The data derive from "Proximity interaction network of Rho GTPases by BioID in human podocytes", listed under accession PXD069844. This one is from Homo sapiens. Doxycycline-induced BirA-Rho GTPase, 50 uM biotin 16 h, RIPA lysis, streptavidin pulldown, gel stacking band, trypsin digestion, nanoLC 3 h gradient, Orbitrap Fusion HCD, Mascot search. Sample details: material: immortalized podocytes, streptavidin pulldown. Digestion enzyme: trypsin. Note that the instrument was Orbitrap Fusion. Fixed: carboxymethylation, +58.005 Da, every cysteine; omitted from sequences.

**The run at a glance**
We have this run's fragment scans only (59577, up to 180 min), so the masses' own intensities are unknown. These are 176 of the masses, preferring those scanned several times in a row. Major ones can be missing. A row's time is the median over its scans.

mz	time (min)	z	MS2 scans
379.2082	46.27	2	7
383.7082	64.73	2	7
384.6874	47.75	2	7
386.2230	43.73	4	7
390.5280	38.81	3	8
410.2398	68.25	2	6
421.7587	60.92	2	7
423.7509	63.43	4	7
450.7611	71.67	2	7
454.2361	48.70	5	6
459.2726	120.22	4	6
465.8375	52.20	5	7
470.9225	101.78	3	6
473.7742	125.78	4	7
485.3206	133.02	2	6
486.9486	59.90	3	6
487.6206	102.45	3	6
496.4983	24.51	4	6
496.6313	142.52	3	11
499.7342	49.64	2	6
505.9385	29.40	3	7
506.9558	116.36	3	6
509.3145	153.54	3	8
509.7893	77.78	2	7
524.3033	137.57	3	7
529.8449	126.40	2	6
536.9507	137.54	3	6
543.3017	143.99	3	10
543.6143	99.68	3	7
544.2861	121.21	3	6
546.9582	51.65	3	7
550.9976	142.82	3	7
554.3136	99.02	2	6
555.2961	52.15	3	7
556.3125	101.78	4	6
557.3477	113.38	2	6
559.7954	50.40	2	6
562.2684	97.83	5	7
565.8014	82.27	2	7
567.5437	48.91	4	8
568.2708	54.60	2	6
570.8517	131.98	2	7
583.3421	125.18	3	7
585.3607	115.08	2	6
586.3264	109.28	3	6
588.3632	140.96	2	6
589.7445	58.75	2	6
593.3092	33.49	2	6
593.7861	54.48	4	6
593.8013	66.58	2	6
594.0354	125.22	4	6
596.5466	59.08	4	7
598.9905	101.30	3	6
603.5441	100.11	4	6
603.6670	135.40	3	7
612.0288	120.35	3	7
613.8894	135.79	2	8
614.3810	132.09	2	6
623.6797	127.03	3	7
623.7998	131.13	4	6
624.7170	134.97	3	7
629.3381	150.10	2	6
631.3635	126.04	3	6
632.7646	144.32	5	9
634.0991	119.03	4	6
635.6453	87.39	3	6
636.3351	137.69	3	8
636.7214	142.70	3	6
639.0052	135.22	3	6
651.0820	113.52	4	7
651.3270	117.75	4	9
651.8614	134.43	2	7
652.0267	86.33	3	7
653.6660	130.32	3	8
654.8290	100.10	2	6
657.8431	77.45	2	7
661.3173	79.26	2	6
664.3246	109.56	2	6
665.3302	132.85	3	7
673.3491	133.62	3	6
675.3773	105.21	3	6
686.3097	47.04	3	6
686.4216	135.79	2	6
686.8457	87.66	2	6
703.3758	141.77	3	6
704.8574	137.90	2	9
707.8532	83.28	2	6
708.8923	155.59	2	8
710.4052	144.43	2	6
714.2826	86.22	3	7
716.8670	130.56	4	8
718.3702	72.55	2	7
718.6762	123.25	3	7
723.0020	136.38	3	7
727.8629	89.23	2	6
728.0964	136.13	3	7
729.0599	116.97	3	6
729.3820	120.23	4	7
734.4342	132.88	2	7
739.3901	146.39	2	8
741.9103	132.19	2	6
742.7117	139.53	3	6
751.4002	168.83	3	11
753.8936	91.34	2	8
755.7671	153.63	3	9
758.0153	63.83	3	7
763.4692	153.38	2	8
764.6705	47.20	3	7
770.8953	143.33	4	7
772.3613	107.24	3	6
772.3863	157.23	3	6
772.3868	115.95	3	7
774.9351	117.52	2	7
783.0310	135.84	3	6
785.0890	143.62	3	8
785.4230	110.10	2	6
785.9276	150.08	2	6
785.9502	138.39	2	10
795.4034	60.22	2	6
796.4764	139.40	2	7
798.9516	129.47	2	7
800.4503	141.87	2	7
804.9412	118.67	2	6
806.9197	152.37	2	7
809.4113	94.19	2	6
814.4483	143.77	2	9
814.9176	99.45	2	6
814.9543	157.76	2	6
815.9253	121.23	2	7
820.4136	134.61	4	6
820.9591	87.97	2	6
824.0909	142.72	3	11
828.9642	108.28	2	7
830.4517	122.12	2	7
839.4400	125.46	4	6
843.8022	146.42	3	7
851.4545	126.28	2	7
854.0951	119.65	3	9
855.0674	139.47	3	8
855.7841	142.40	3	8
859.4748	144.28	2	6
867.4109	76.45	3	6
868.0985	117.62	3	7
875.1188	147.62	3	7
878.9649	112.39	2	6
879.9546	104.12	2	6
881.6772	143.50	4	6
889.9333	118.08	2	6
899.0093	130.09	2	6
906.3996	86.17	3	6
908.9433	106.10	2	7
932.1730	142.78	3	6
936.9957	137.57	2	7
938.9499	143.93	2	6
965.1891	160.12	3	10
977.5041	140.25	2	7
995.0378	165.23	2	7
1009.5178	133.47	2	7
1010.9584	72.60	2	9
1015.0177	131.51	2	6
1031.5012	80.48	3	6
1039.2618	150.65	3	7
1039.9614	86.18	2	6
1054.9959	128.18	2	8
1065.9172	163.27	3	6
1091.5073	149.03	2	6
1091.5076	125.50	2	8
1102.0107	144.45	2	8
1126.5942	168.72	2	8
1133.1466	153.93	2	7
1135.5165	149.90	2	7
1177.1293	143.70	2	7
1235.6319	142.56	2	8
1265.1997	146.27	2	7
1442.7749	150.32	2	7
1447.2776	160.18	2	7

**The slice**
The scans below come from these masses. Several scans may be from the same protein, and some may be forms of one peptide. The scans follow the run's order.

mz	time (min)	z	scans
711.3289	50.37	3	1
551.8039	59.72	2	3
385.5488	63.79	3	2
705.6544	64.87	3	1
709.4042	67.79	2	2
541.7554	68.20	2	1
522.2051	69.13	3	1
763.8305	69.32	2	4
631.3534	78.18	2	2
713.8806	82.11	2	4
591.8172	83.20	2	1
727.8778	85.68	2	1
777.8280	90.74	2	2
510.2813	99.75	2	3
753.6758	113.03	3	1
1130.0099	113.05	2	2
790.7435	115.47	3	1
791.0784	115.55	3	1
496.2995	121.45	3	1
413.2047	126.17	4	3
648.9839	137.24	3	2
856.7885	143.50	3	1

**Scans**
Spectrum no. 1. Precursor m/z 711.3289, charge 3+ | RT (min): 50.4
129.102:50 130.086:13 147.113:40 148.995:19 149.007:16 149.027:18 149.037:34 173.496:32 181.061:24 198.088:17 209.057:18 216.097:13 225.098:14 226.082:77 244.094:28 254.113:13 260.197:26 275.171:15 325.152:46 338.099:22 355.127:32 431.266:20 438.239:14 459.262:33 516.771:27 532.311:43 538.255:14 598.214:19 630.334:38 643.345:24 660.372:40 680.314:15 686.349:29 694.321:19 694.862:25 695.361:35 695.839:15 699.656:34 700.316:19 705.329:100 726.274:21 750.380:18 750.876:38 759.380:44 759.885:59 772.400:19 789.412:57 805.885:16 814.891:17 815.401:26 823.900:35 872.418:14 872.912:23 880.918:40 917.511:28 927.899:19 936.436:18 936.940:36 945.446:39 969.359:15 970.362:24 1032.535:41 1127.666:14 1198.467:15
Call: QNENEEENLDKEQTGNLK (0.99)
From: ATP-dependent RNA helicase DDX24 (DDX24, Q9GZR7)
Fragment matches: 129.102 -> y1-H2O, 130.086 -> y1-NH3, 147.113 -> y1, 216.097 -> NE-CO internal, 225.098 -> b2-H2O, 226.082 -> b2-NH3, 244.094 -> NE internal, 260.197 -> y2, 355.127 -> b3-NH3, 431.266 -> y4, 459.262 -> y8²⁺, 516.771 -> y9²⁺, 532.311 -> y5, 598.214 -> b5-NH3, 630.334 -> y11²⁺, 643.345 -> y6-NH3, 660.372 -> y6, 686.349 -> y12-NH3²⁺, 694.862 -> y12²⁺, 695.361 -> y12²⁺ M+1, 705.329 -> parent-H2O³⁺, 726.274 -> b6-H2O, 750.380 -> y13-H2O²⁺, 750.876 -> y13-NH3²⁺, 759.380 -> y13²⁺, 759.885 -> y13²⁺ M+1, 789.412 -> y7, 814.891 -> y14-H2O²⁺, 823.900 -> y14²⁺, 872.418 -> y15-NH3²⁺, 872.912 -> y15-NH3²⁺ M+1, 880.918 -> y15²⁺, 917.511 -> y8, 927.899 -> b16-H2O²⁺, 936.436 -> y16-H2O²⁺, 936.940 -> y16-NH3²⁺, 945.446 -> y16²⁺, 969.359 -> b8-H2O, 1032.535 -> y9, 1198.467 -> b10-NH3

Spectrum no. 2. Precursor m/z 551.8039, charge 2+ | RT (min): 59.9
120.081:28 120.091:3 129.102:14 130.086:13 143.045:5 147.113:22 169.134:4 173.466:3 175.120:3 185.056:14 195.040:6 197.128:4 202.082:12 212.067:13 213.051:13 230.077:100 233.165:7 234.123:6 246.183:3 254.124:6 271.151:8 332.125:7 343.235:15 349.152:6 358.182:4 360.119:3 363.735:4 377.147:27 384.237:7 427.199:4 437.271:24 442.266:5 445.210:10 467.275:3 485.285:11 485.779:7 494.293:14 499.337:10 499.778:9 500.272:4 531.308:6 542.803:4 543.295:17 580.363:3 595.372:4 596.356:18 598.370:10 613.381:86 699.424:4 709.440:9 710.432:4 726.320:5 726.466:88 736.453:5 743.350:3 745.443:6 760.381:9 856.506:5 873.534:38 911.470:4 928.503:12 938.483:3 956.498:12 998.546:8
Call: DNFINRPVK (0.99)
From: Bifunctional ligase/repressor BirA (birA, P06709, Escherichia coli), a common contaminant
Fragment matches: 120.081 -> Imm-F, 129.102 -> y1-H2O, 130.086 -> y1-NH3, 147.113 -> y1, 169.134 -> PV-CO internal, 197.128 -> PV internal, 202.082 -> a2, 212.067 -> b2-H2O, 213.051 -> b2-NH3, 230.077 -> b2, 246.183 -> y2, 271.151 -> NR internal, 343.235 -> y3, 349.152 -> a3, 360.119 -> b3-NH3, 363.735 -> y6²⁺, 377.147 -> b3, 384.237 -> INR internal, 437.271 -> y7²⁺, 467.275 -> NRPV internal, 485.779 -> y8-NH3²⁺, 494.293 -> y8²⁺, 499.337 -> y4, 531.308 -> FINR internal, 542.803 -> parent-H2O²⁺, 543.295 -> parent-NH3²⁺, 596.356 -> y5-NH3, 613.381 -> y5, 709.440 -> y6-NH3, 726.466 -> y6, 743.350 -> b6-NH3, 760.381 -> b6, 856.506 -> y7-NH3, 873.534 -> y7, 928.503 -> a8, 938.483 -> b8-H2O, 956.498 -> b8

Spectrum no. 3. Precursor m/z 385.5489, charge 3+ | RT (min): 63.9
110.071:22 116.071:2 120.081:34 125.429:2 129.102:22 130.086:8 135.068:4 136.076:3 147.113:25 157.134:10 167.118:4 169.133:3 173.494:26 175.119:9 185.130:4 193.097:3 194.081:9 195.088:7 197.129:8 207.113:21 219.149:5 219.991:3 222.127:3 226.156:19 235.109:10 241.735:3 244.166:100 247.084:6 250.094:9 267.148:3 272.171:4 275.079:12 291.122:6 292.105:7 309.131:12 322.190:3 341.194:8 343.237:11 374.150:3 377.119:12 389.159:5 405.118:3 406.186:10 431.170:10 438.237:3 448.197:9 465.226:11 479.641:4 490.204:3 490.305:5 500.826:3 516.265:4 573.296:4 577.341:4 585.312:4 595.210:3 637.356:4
Call: NGHVGISFVPK (0.99)
From: Filamin-A (FLNA, P21333)
Fragment matches: 110.071 -> Imm-H, 120.081 -> Imm-F, 129.102 -> y1-H2O, 130.086 -> y1-NH3, 147.113 -> y1, 169.133 -> VP-CO internal, 195.088 -> GH internal, 197.129 -> VP internal, 207.113 -> SF-CO internal, 226.156 -> y2-H2O, 235.109 -> SF internal, 244.166 -> y2, 291.122 -> b3-H2O, 292.105 -> b3-NH3, 309.131 -> b3, 343.237 -> y3, 448.197 -> b5-NH3, 465.226 -> b5, 490.305 -> y4, 577.341 -> y5

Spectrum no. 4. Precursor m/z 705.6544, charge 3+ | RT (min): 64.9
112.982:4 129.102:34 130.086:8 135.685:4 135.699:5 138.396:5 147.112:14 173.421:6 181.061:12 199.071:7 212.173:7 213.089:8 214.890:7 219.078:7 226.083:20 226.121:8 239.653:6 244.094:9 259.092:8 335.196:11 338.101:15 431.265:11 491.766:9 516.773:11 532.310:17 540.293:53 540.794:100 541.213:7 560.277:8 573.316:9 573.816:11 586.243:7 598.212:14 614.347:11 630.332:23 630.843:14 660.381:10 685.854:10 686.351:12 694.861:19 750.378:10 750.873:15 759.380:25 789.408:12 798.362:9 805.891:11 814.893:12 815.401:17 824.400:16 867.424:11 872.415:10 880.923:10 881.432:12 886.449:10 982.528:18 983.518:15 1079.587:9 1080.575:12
Against scan 1, this peptide measures about 17.02 Da lighter. Recurring here: that scan's y5, y6, y7, y9²⁺, y11²⁺, y12²⁺, y13²⁺ and y15²⁺.
Call: (pyro)-QNENEEENLDKEQTGNLK (0.99)
From: ATP-dependent RNA helicase DDX24 (DDX24, Q9GZR7)
Fragment matches: 129.102 -> y1-H2O, 130.086 -> y1-NH3, 147.112 -> y1, 226.083 -> b2, 338.101 -> b3-NH3, 431.265 -> y4, 516.773 -> y9²⁺, 532.310 -> y5, 573.316 -> y10²⁺, 573.816 -> y10²⁺ M+1, 598.212 -> b5, 630.332 -> y11²⁺, 660.381 -> y6, 685.854 -> y12-H2O²⁺, 686.351 -> y12-NH3²⁺, 694.861 -> y12²⁺, 750.378 -> y13-H2O²⁺, 750.873 -> y13-NH3²⁺, 759.380 -> y13²⁺, 789.408 -> y7, 814.893 -> y14-H2O²⁺, 815.401 -> y14-H2O²⁺ M+1, 872.415 -> y15-NH3²⁺, 880.923 -> y15²⁺, 881.432 -> y15²⁺ M+1

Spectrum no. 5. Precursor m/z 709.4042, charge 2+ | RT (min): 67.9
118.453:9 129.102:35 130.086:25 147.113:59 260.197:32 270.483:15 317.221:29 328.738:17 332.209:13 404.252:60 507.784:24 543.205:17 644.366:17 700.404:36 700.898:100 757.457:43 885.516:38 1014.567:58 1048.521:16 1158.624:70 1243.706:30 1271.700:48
Call: RLTVSSLQESGLK (0.99)
From: Filamin-A (FLNA, P21333)
Fragment matches: 129.102 -> y1-H2O, 130.086 -> y1-NH3, 147.113 -> y1, 260.197 -> y2, 317.221 -> y3, 404.252 -> y4, 507.784 -> b9²⁺, 644.366 -> b6, 700.404 -> parent-H2O²⁺, 700.898 -> parent-NH3²⁺, 757.457 -> b7, 885.516 -> b8, 1014.567 -> b9, 1158.624 -> b11, 1243.706 -> y12-H2O, 1271.700 -> b12

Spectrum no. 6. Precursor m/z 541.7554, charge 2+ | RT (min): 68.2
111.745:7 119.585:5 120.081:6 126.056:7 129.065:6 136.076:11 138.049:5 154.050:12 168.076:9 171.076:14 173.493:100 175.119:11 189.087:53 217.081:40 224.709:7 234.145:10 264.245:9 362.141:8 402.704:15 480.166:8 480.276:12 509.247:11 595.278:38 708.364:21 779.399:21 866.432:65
Call: SESALSCLSK (0.99)
From: ATP-dependent RNA helicase DDX24 (DDX24, Q9GZR7)
Fragment matches: 189.087 -> a2, 217.081 -> b2, 234.145 -> y2, 362.141 -> LSC internal, 595.278 -> y5, 708.364 -> y6, 779.399 -> y7, 866.432 -> y8

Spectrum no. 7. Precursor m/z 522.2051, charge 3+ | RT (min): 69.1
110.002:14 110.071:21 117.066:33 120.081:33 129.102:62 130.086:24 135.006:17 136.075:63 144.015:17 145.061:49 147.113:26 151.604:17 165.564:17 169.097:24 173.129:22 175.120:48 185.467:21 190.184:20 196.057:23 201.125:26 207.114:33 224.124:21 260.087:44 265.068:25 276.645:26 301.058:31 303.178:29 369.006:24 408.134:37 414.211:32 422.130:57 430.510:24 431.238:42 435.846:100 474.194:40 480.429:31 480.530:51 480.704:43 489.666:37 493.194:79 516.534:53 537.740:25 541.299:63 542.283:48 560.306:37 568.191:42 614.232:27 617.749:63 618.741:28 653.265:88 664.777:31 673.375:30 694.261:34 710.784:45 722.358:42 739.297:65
Call: SGDACIAEYQQAGR + a calcium ion in place of two protons (+37.947 Da) (site open) (0.90)
From: Bifunctional ligase/repressor BirA (birA, P06709, Escherichia coli), a common contaminant
Fragment matches: 117.066 -> a2, 136.075 -> Imm-Y, 145.061 -> b2, 175.120 -> y1, 260.087 -> b3, 303.178 -> y3, 414.211 -> y4-NH3, 431.238 -> y4, 435.846 -> y11³⁺, 480.704 -> y8²⁺, 493.194 -> y13³⁺, 516.534 -> parent-NH3³⁺, 617.749 -> y10²⁺, 653.265 -> y11²⁺, 710.784 -> y12²⁺, 722.358 -> y6, 739.297 -> y13²⁺

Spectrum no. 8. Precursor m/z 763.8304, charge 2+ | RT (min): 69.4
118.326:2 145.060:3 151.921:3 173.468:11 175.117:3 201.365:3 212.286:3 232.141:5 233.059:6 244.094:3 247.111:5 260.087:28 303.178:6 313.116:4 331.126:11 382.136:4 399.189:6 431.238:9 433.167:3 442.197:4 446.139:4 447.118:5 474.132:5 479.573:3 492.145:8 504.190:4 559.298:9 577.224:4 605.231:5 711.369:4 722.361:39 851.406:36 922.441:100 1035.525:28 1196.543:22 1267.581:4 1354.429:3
Against scan 7, this peptide measures about 37.95 Da lighter. The peaks in common include scan 7's b2, b3, y1, y3, y4 and y6.
Call: SGDACIAEYQQAGR (0.99)
From: Bifunctional ligase/repressor BirA (birA, P06709, Escherichia coli), a common contaminant
Fragment matches: 145.060 -> b2, 175.117 -> y1, 232.141 -> y2, 233.059 -> AC internal, 244.094 -> GDA internal, 260.087 -> b3, 303.178 -> y3, 313.116 -> b4-H2O, 331.126 -> b4, 431.238 -> y4, 474.132 -> b5-H2O, 492.145 -> b5, 559.298 -> y5, 605.231 -> b6, 722.361 -> y6, 851.406 -> y7, 922.441 -> y8, 1035.525 -> y9, 1196.543 -> y10, 1267.581 -> y11

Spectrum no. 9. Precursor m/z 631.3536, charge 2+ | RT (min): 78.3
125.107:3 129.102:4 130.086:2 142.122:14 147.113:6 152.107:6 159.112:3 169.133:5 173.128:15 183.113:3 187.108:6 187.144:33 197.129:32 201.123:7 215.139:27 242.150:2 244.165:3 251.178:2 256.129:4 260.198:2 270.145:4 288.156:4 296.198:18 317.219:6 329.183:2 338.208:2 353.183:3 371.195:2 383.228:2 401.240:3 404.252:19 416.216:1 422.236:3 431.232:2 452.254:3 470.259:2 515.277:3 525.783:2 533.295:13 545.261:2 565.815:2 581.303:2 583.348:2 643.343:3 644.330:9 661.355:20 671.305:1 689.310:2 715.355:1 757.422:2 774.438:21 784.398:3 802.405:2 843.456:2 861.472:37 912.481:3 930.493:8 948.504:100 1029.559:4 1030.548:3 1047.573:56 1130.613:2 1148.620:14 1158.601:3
Compared with scan 5, this peptide measures about 156.10 Da lighter. Shared peaks include scan 5's y1, y2, y3 and y4.
Call: LTVSSLQESGLK (0.99)
From: Filamin-A (FLNA, P21333)
Fragment matches: 129.102 -> y1-H2O, 130.086 -> y1-NH3, 147.113 -> y1, 159.112 -> VS-CO internal, 173.128 -> TV-CO internal, 183.113 -> TV-H2O internal, 187.108 -> VS internal, 187.144 -> a2, 197.129 -> b2-H2O, 201.123 -> TV internal, 215.139 -> b2, 242.150 -> LQ internal, 260.198 -> y2, 270.145 -> TVS-H2O internal, 288.156 -> TVS internal, 296.198 -> b3-H2O, 317.219 -> y3, 329.183 -> SLQ internal, 353.183 -> LQE-H2O internal, 371.195 -> LQE internal, 383.228 -> b4-H2O, 401.240 -> b4, 404.252 -> y4, 416.216 -> SSLQ internal, 422.236 -> y8-H2O²⁺, 470.259 -> b5-H2O, 533.295 -> y5, 583.348 -> b6-H2O, 643.343 -> y6-H2O, 644.330 -> y6-NH3, 661.355 -> y6, 774.438 -> y7, 843.456 -> y8-H2O, 861.472 -> y8, 930.493 -> y9-H2O, 948.504 -> y9, 1029.559 -> y10-H2O, 1030.548 -> y10-NH3, 1047.573 -> y10, 1130.613 -> y11-H2O, 1148.620 -> y11

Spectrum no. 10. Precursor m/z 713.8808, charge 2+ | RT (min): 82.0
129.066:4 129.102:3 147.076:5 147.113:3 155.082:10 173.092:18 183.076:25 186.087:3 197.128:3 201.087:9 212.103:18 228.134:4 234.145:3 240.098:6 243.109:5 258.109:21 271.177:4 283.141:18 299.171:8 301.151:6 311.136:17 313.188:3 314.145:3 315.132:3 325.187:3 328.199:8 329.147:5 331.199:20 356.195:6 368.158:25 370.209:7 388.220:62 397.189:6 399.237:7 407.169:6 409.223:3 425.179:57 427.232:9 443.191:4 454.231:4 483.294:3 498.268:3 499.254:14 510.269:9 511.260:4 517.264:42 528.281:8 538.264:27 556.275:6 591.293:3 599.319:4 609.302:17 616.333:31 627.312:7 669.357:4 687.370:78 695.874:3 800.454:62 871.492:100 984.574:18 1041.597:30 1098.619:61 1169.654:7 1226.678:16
Call: EAGAGGLAIAVEGPSK (0.99)
From: Filamin-A (FLNA, P21333)
Fragment matches: 129.066 -> AG internal, 129.102 -> y1-H2O, 147.113 -> y1, 155.082 -> GP internal, 173.092 -> a2, 183.076 -> b2-H2O, 186.087 -> GAG internal, 201.087 -> b2, 228.134 -> GGL internal, 234.145 -> y2, 240.098 -> b3-H2O, 243.109 -> GAGG internal, 258.109 -> b3, 299.171 -> AGGL internal, 301.151 -> a4, 311.136 -> b4-H2O, 313.188 -> y3-H2O, 329.147 -> b4, 331.199 -> y3, 368.158 -> b5-H2O, 370.209 -> y4-H2O, 388.220 -> y4, 425.179 -> b6-H2O, 443.191 -> b6, 499.254 -> y5-H2O, 517.264 -> y5, 528.281 -> a7, 538.264 -> b7-H2O, 556.275 -> b7, 599.319 -> a8, 609.302 -> b8-H2O, 616.333 -> y6, 627.312 -> b8, 669.357 -> y7-H2O, 687.370 -> y7, 800.454 -> y8, 871.492 -> y9, 984.574 -> y10, 1041.597 -> y11, 1098.619 -> y12, 1169.654 -> y13, 1226.678 -> y14

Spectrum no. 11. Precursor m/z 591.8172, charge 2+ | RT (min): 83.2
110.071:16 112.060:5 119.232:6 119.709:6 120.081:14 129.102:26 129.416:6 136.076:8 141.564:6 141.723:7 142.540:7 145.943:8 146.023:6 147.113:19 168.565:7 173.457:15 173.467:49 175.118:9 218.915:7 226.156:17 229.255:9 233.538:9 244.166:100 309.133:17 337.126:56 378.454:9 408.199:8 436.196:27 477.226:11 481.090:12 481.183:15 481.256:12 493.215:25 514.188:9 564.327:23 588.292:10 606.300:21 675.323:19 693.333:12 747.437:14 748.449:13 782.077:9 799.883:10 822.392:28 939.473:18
Compared with scan 3, the neutral mass is about 27.99 Da heavier. Recurring here: scan 3's y1 and y2. Moved by the same mass: scan 3's b3 to 337.126, b5 to 493.215.
Call: (fo)-NGHVGISFVPK (0.85)
From: Filamin-A (FLNA, P21333)
Fragment matches: 110.071 -> Imm-H, 120.081 -> Imm-F, 129.102 -> y1-H2O, 147.113 -> y1, 226.156 -> y2-H2O, 244.166 -> y2, 309.133 -> a3, 337.126 -> b3, 408.199 -> a4, 436.196 -> b4, 493.215 -> b5, 588.292 -> b6-H2O, 606.300 -> b6, 675.323 -> b7-H2O, 693.333 -> b7, 747.437 -> y7, 822.392 -> b8-H2O, 939.473 -> b9

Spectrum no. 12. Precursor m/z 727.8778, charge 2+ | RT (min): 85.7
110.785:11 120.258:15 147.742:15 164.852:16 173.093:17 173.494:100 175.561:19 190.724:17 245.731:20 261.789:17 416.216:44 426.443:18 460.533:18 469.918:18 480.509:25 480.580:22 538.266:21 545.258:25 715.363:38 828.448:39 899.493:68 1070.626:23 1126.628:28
Call: EAGAGGLAIAVEGPS(fo)K (0.40)
From: Filamin-A (FLNA, P21333), if the peptide is right
Fragment matches: 173.093 -> a2, 416.216 -> y4, 538.266 -> b7-H2O, 545.258 -> y5, 715.363 -> y7, 828.448 -> y8, 899.493 -> y9, 1126.628 -> y12

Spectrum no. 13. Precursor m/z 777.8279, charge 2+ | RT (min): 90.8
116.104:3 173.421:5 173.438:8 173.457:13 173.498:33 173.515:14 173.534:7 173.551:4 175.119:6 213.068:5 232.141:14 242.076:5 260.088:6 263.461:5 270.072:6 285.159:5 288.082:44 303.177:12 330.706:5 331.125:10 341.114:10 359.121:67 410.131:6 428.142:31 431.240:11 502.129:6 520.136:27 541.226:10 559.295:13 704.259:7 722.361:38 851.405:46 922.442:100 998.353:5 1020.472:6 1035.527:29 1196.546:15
Compared with scan 8, the neutral mass is about 27.99 Da heavier. The peaks in common include scan 8's y3, y4, y5, y6, y7, y8, y9 and y10. Moved by the same mass: that scan's b3 to 288.082, b4 to 359.121, b5 to 520.136.
Call: (fo)-SGDACIAEYQQAGR (0.80) / S(fo)GDACIAEYQQAGR (0.05)
These differ only in where the modification sits.
From: Bifunctional ligase/repressor BirA (birA, P06709, Escherichia coli), a common contaminant
Fragment matches (first sequence): 175.119 -> y1, 232.141 -> y2, 260.088 -> a3, 270.072 -> b3-H2O, 288.082 -> b3, 303.177 -> y3, 331.125 -> a4, 341.114 -> b4-H2O, 359.121 -> b4, 431.240 -> y4, 502.129 -> b5-H2O, 520.136 -> b5, 559.295 -> y5, 704.259 -> b7, 722.361 -> y6, 851.405 -> y7, 922.442 -> y8, 1035.527 -> y9, 1196.546 -> y10

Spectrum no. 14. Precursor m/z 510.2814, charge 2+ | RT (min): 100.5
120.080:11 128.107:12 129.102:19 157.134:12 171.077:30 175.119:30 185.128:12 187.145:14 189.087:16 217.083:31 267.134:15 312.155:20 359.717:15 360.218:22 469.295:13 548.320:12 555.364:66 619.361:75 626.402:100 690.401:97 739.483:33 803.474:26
Call: not identified

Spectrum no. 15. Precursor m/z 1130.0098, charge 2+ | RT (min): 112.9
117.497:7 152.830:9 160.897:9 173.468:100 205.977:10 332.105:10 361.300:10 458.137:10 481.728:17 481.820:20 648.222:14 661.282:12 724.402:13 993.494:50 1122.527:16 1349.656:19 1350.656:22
Call: DGSCGVAYVVQEPGDYEVSVK (0.90)
From: Filamin-A (FLNA, P21333)
Fragment matches: 648.222 -> b7, 661.282 -> PGDYEV internal, 724.402 -> y6, 993.494 -> y9, 1122.527 -> y10, 1349.656 -> y12, 1350.656 -> y12 M+1

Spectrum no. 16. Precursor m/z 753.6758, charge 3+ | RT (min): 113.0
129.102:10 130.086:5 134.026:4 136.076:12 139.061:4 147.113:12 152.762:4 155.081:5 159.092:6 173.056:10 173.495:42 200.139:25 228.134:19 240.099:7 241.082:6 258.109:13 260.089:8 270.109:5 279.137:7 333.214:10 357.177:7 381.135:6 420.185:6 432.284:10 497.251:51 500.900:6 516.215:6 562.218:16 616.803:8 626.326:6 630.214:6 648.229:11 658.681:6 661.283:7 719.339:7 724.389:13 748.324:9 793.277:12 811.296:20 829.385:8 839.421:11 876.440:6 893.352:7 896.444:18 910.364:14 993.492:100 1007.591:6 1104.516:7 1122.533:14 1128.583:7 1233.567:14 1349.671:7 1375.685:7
The same neutral mass as scan 15, in a different charge state and at about the same time. Recurring here: scan 15's b7, y6, y9, y10 and y12.
Call: DGSCGVAYVVQEPGDYEVSVK (0.99)
From: Filamin-A (FLNA, P21333)
Fragment matches: 129.102 -> y1-H2O, 130.086 -> y1-NH3, 136.076 -> Imm-Y, 147.113 -> y1, 155.081 -> PG internal, 173.056 -> b2, 200.139 -> VQ-CO internal, 228.134 -> VQ internal, 240.099 -> QE-H2O internal, 258.109 -> QE internal, 260.089 -> b3, 270.109 -> PGD internal, 333.214 -> y3, 357.177 -> VQE internal, 432.284 -> y4, 497.251 -> y9²⁺, 562.218 -> PGDYE internal, 616.803 -> y11-H2O²⁺, 630.214 -> b7-H2O, 648.229 -> b7, 661.283 -> PGDYEV internal, 724.389 -> y6, 793.277 -> b8-H2O, 811.296 -> b8, 839.421 -> y7, 896.444 -> y8, 910.364 -> b9, 993.492 -> y9, 1104.516 -> y10-H2O, 1122.533 -> y10, 1233.567 -> y11-NH3, 1349.671 -> y12

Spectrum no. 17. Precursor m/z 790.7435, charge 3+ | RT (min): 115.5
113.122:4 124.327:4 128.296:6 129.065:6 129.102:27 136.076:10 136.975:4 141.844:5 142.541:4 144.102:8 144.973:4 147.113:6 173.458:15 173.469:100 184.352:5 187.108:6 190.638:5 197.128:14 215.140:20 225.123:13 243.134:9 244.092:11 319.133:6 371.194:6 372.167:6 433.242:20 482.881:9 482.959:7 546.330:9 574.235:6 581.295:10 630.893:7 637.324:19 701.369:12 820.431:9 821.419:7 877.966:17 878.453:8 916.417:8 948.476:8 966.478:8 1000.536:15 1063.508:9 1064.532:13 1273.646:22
Call: ELENLQELKPLDQCLIGQTK (0.90)
From: Tyrosine-protein phosphatase non-receptor type 13 (PTPN13, Q12923)
Fragment matches: 129.102 -> y1-H2O, 147.113 -> y1, 215.140 -> a2, 225.123 -> b2-H2O, 243.134 -> b2, 371.194 -> LQE internal, 433.242 -> y4, 546.330 -> y5, 581.295 -> b5-H2O, 637.324 -> y11²⁺, 701.369 -> y12²⁺, 820.431 -> y7, 877.966 -> y15-NH3²⁺, 948.476 -> y8, 1063.508 -> y9, 1064.532 -> y18²⁺, 1273.646 -> y11

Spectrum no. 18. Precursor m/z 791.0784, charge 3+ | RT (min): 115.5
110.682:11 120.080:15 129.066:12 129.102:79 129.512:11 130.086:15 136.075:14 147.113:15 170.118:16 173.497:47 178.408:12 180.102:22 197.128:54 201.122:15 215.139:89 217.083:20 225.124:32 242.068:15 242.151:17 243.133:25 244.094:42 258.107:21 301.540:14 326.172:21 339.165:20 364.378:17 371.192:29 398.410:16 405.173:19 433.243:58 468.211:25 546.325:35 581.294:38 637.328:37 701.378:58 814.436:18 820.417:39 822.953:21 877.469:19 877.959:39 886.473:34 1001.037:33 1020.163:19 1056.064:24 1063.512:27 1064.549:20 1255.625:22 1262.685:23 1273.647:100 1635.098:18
Call: ELENLQELKPLDQCLIGQTK selected as M+1 (0.90)
From: Tyrosine-protein phosphatase non-receptor type 13 (PTPN13, Q12923)
Fragment matches: 129.102 -> y1-H2O, 130.086 -> y1-NH3, 147.113 -> y1, 180.102 -> y3-NH3²⁺, 215.139 -> a2, 225.124 -> b2-H2O, 242.151 -> LQ internal, 243.133 -> b2, 244.094 -> EN internal, 258.107 -> QE internal, 326.172 -> PLD internal, 371.192 -> LQE internal, 433.243 -> y4, 468.211 -> b4-H2O, 546.325 -> y5, 581.294 -> b5-H2O, 637.328 -> y11²⁺, 701.378 -> y12²⁺, 820.417 -> y7, 877.469 -> y15-H2O²⁺, 877.959 -> y15-NH3²⁺, 886.473 -> y15²⁺, 1063.512 -> y9, 1064.549 -> y18²⁺, 1255.625 -> y11-H2O, 1273.647 -> y11

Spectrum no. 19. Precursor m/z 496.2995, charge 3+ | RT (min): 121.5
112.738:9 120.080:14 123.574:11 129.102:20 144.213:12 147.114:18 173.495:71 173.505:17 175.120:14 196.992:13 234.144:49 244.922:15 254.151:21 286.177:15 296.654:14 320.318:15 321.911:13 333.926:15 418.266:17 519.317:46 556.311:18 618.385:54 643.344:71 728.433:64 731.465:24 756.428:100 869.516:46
Call: ESALLNKLSILASK (0.90)
From: Protein PRR14L (PRR14L, Q5THK1)
Fragment matches: 129.102 -> y1-H2O, 147.114 -> y1, 234.144 -> y2, 418.266 -> y4, 618.385 -> y6, 728.433 -> a7, 731.465 -> y7, 756.428 -> b7, 869.516 -> b8

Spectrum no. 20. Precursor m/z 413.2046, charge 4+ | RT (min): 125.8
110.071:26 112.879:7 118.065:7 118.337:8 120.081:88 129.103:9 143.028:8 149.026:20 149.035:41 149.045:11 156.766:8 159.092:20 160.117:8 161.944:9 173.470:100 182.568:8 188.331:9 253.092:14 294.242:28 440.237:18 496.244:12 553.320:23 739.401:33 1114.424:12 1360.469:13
Call: FPDWLDHWLQHR (0.90)
From: Metalloreductase STEAP3 (STEAP3, Q658P3)
Fragment matches: 110.071 -> Imm-H, 120.081 -> Imm-F, 159.092 -> Imm-W, 253.092 -> DH internal, 440.237 -> y3, 496.244 -> y7²⁺, 553.320 -> y4, 739.401 -> y5

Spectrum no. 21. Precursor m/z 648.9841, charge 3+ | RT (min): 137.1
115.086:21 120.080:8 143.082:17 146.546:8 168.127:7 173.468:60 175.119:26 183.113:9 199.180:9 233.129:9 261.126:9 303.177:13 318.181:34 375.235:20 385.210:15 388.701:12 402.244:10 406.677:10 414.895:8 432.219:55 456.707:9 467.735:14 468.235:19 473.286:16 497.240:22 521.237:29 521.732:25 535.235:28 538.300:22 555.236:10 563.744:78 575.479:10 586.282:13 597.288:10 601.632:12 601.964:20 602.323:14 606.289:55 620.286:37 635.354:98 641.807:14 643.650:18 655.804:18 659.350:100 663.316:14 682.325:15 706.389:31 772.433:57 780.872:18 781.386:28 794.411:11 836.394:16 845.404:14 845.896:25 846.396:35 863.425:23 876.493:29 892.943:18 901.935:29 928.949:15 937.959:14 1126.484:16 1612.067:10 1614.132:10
Call: AALELFEQEGLAPYLSR + a calcium ion in place of two protons (+37.947 Da) (site open) (0.90)
From: Bifunctional ligase/repressor BirA (birA, P06709, Escherichia coli), a common contaminant
Fragment matches: 115.086 -> a2, 120.080 -> Imm-F, 143.082 -> b2, 175.119 -> y1, 318.181 -> y5²⁺, 375.235 -> y3, 385.210 -> b4, 538.300 -> y4, 586.282 -> y10²⁺, 635.354 -> y5, 706.389 -> y6, 780.872 -> y13²⁺, 836.394 -> y14-H2O²⁺, 845.404 -> y14²⁺, 876.493 -> y8, 892.943 -> y15-H2O²⁺, 901.935 -> y15²⁺, 928.949 -> y16-NH3²⁺, 1126.484 -> b10

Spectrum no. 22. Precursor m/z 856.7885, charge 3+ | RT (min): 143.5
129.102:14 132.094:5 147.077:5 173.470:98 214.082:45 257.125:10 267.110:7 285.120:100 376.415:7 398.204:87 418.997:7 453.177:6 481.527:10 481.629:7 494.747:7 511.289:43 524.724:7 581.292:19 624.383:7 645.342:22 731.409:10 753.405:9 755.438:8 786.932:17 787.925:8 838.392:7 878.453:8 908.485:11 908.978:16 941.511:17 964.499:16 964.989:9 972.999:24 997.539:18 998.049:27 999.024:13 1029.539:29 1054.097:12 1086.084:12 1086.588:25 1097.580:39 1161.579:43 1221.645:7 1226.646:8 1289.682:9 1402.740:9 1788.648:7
Call: (fo)-QGALLLEQDGIIKPWM(ox)GGEISLR (0.90)
From: Bifunctional ligase/repressor BirA (birA, P06709, Escherichia coli), a common contaminant
Fragment matches: 214.082 -> b2, 257.125 -> a3, 267.110 -> b3-H2O, 285.120 -> b3, 398.204 -> b4, 511.289 -> b5, 581.292 -> y10²⁺, 624.383 -> b6, 645.342 -> y11²⁺, 731.409 -> y7, 753.405 -> b7, 786.932 -> y14²⁺, 878.453 -> y8, 908.485 -> y16²⁺, 964.499 -> y17-NH3²⁺, 972.999 -> y17²⁺, 997.539 -> y18-CH4SO²⁺, 998.049 -> y18-CH4SO²⁺ M+1, 1029.539 -> y18²⁺, 1086.084 -> y19²⁺, 1086.588 -> y19²⁺ M+1, 1097.580 -> b20²⁺, 1161.579 -> y10, 1289.682 -> y11, 1402.740 -> y12

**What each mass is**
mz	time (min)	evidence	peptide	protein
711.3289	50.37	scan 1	QNENEEENLDKEQTGNLK	DDX24
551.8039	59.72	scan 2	DNFINRPVK	birA of Escherichia coli, a contaminant
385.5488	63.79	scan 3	NGHVGISFVPK	FLNA
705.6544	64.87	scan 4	(pyro)-QNENEEENLDKEQTGNLK	DDX24
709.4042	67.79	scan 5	RLTVSSLQESGLK	FLNA
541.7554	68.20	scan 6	SESALSCLSK	DDX24
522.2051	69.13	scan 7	SGDACIAEYQQAGR plus a calcium ion in place of two protons (+37.947 Da), site not determined	birA of Escherichia coli, a contaminant
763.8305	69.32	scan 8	SGDACIAEYQQAGR	birA of Escherichia coli, a contaminant
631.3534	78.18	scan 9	LTVSSLQESGLK	FLNA
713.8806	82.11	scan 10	EAGAGGLAIAVEGPSK	FLNA
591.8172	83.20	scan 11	(fo)-NGHVGISFVPK	FLNA
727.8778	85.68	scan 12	EAGAGGLAIAVEGPS(fo)K (only a guess)	FLNA, if the peptide is right
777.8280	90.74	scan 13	(fo)-SGDACIAEYQQAGR (site uncertain)	birA of Escherichia coli, a contaminant
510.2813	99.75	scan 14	not assigned	-
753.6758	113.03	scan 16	DGSCGVAYVVQEPGDYEVSVK	FLNA
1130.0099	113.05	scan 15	DGSCGVAYVVQEPGDYEVSVK	FLNA
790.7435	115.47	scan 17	ELENLQELKPLDQCLIGQTK	PTPN13
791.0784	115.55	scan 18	ELENLQELKPLDQCLIGQTK selected as M+1	PTPN13
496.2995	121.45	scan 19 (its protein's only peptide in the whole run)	ESALLNKLSILASK	PRR14L (rests on one peptide)
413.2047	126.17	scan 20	FPDWLDHWLQHR	STEAP3
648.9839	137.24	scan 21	AALELFEQEGLAPYLSR, carrying a calcium ion in place of two protons (+37.947 Da) at an undetermined site	birA of Escherichia coli, a contaminant
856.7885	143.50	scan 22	(fo)-QGALLLEQDGIIKPWM(ox)GGEISLR	birA of Escherichia coli, a contaminant

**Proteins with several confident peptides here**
- Scans 1, 4 and 6: 2 peptides of ATP-dependent RNA helicase DDX24 (DDX24, Q9GZR7). These scans cover residues 353-370 and 826-835 of its 859 residues.
- Scans 2, 7, 8, 13, 21 and 22: 4 peptides of Bifunctional ligase/repressor BirA (birA, P06709, Escherichia coli), a common contaminant. These scans cover residues 103-116, 248-264, 269-277 and 295-317 of its 321 residues.
- Scans 3, 5, 9, 10, 11, 15 and 16: 5 peptides of Filamin-A (FLNA, P21333). These scans cover residues 2004-2014, 2265-2280, 2290-2310 and 2334-2346 of its 2647 residues. Scan 12 may belong here too.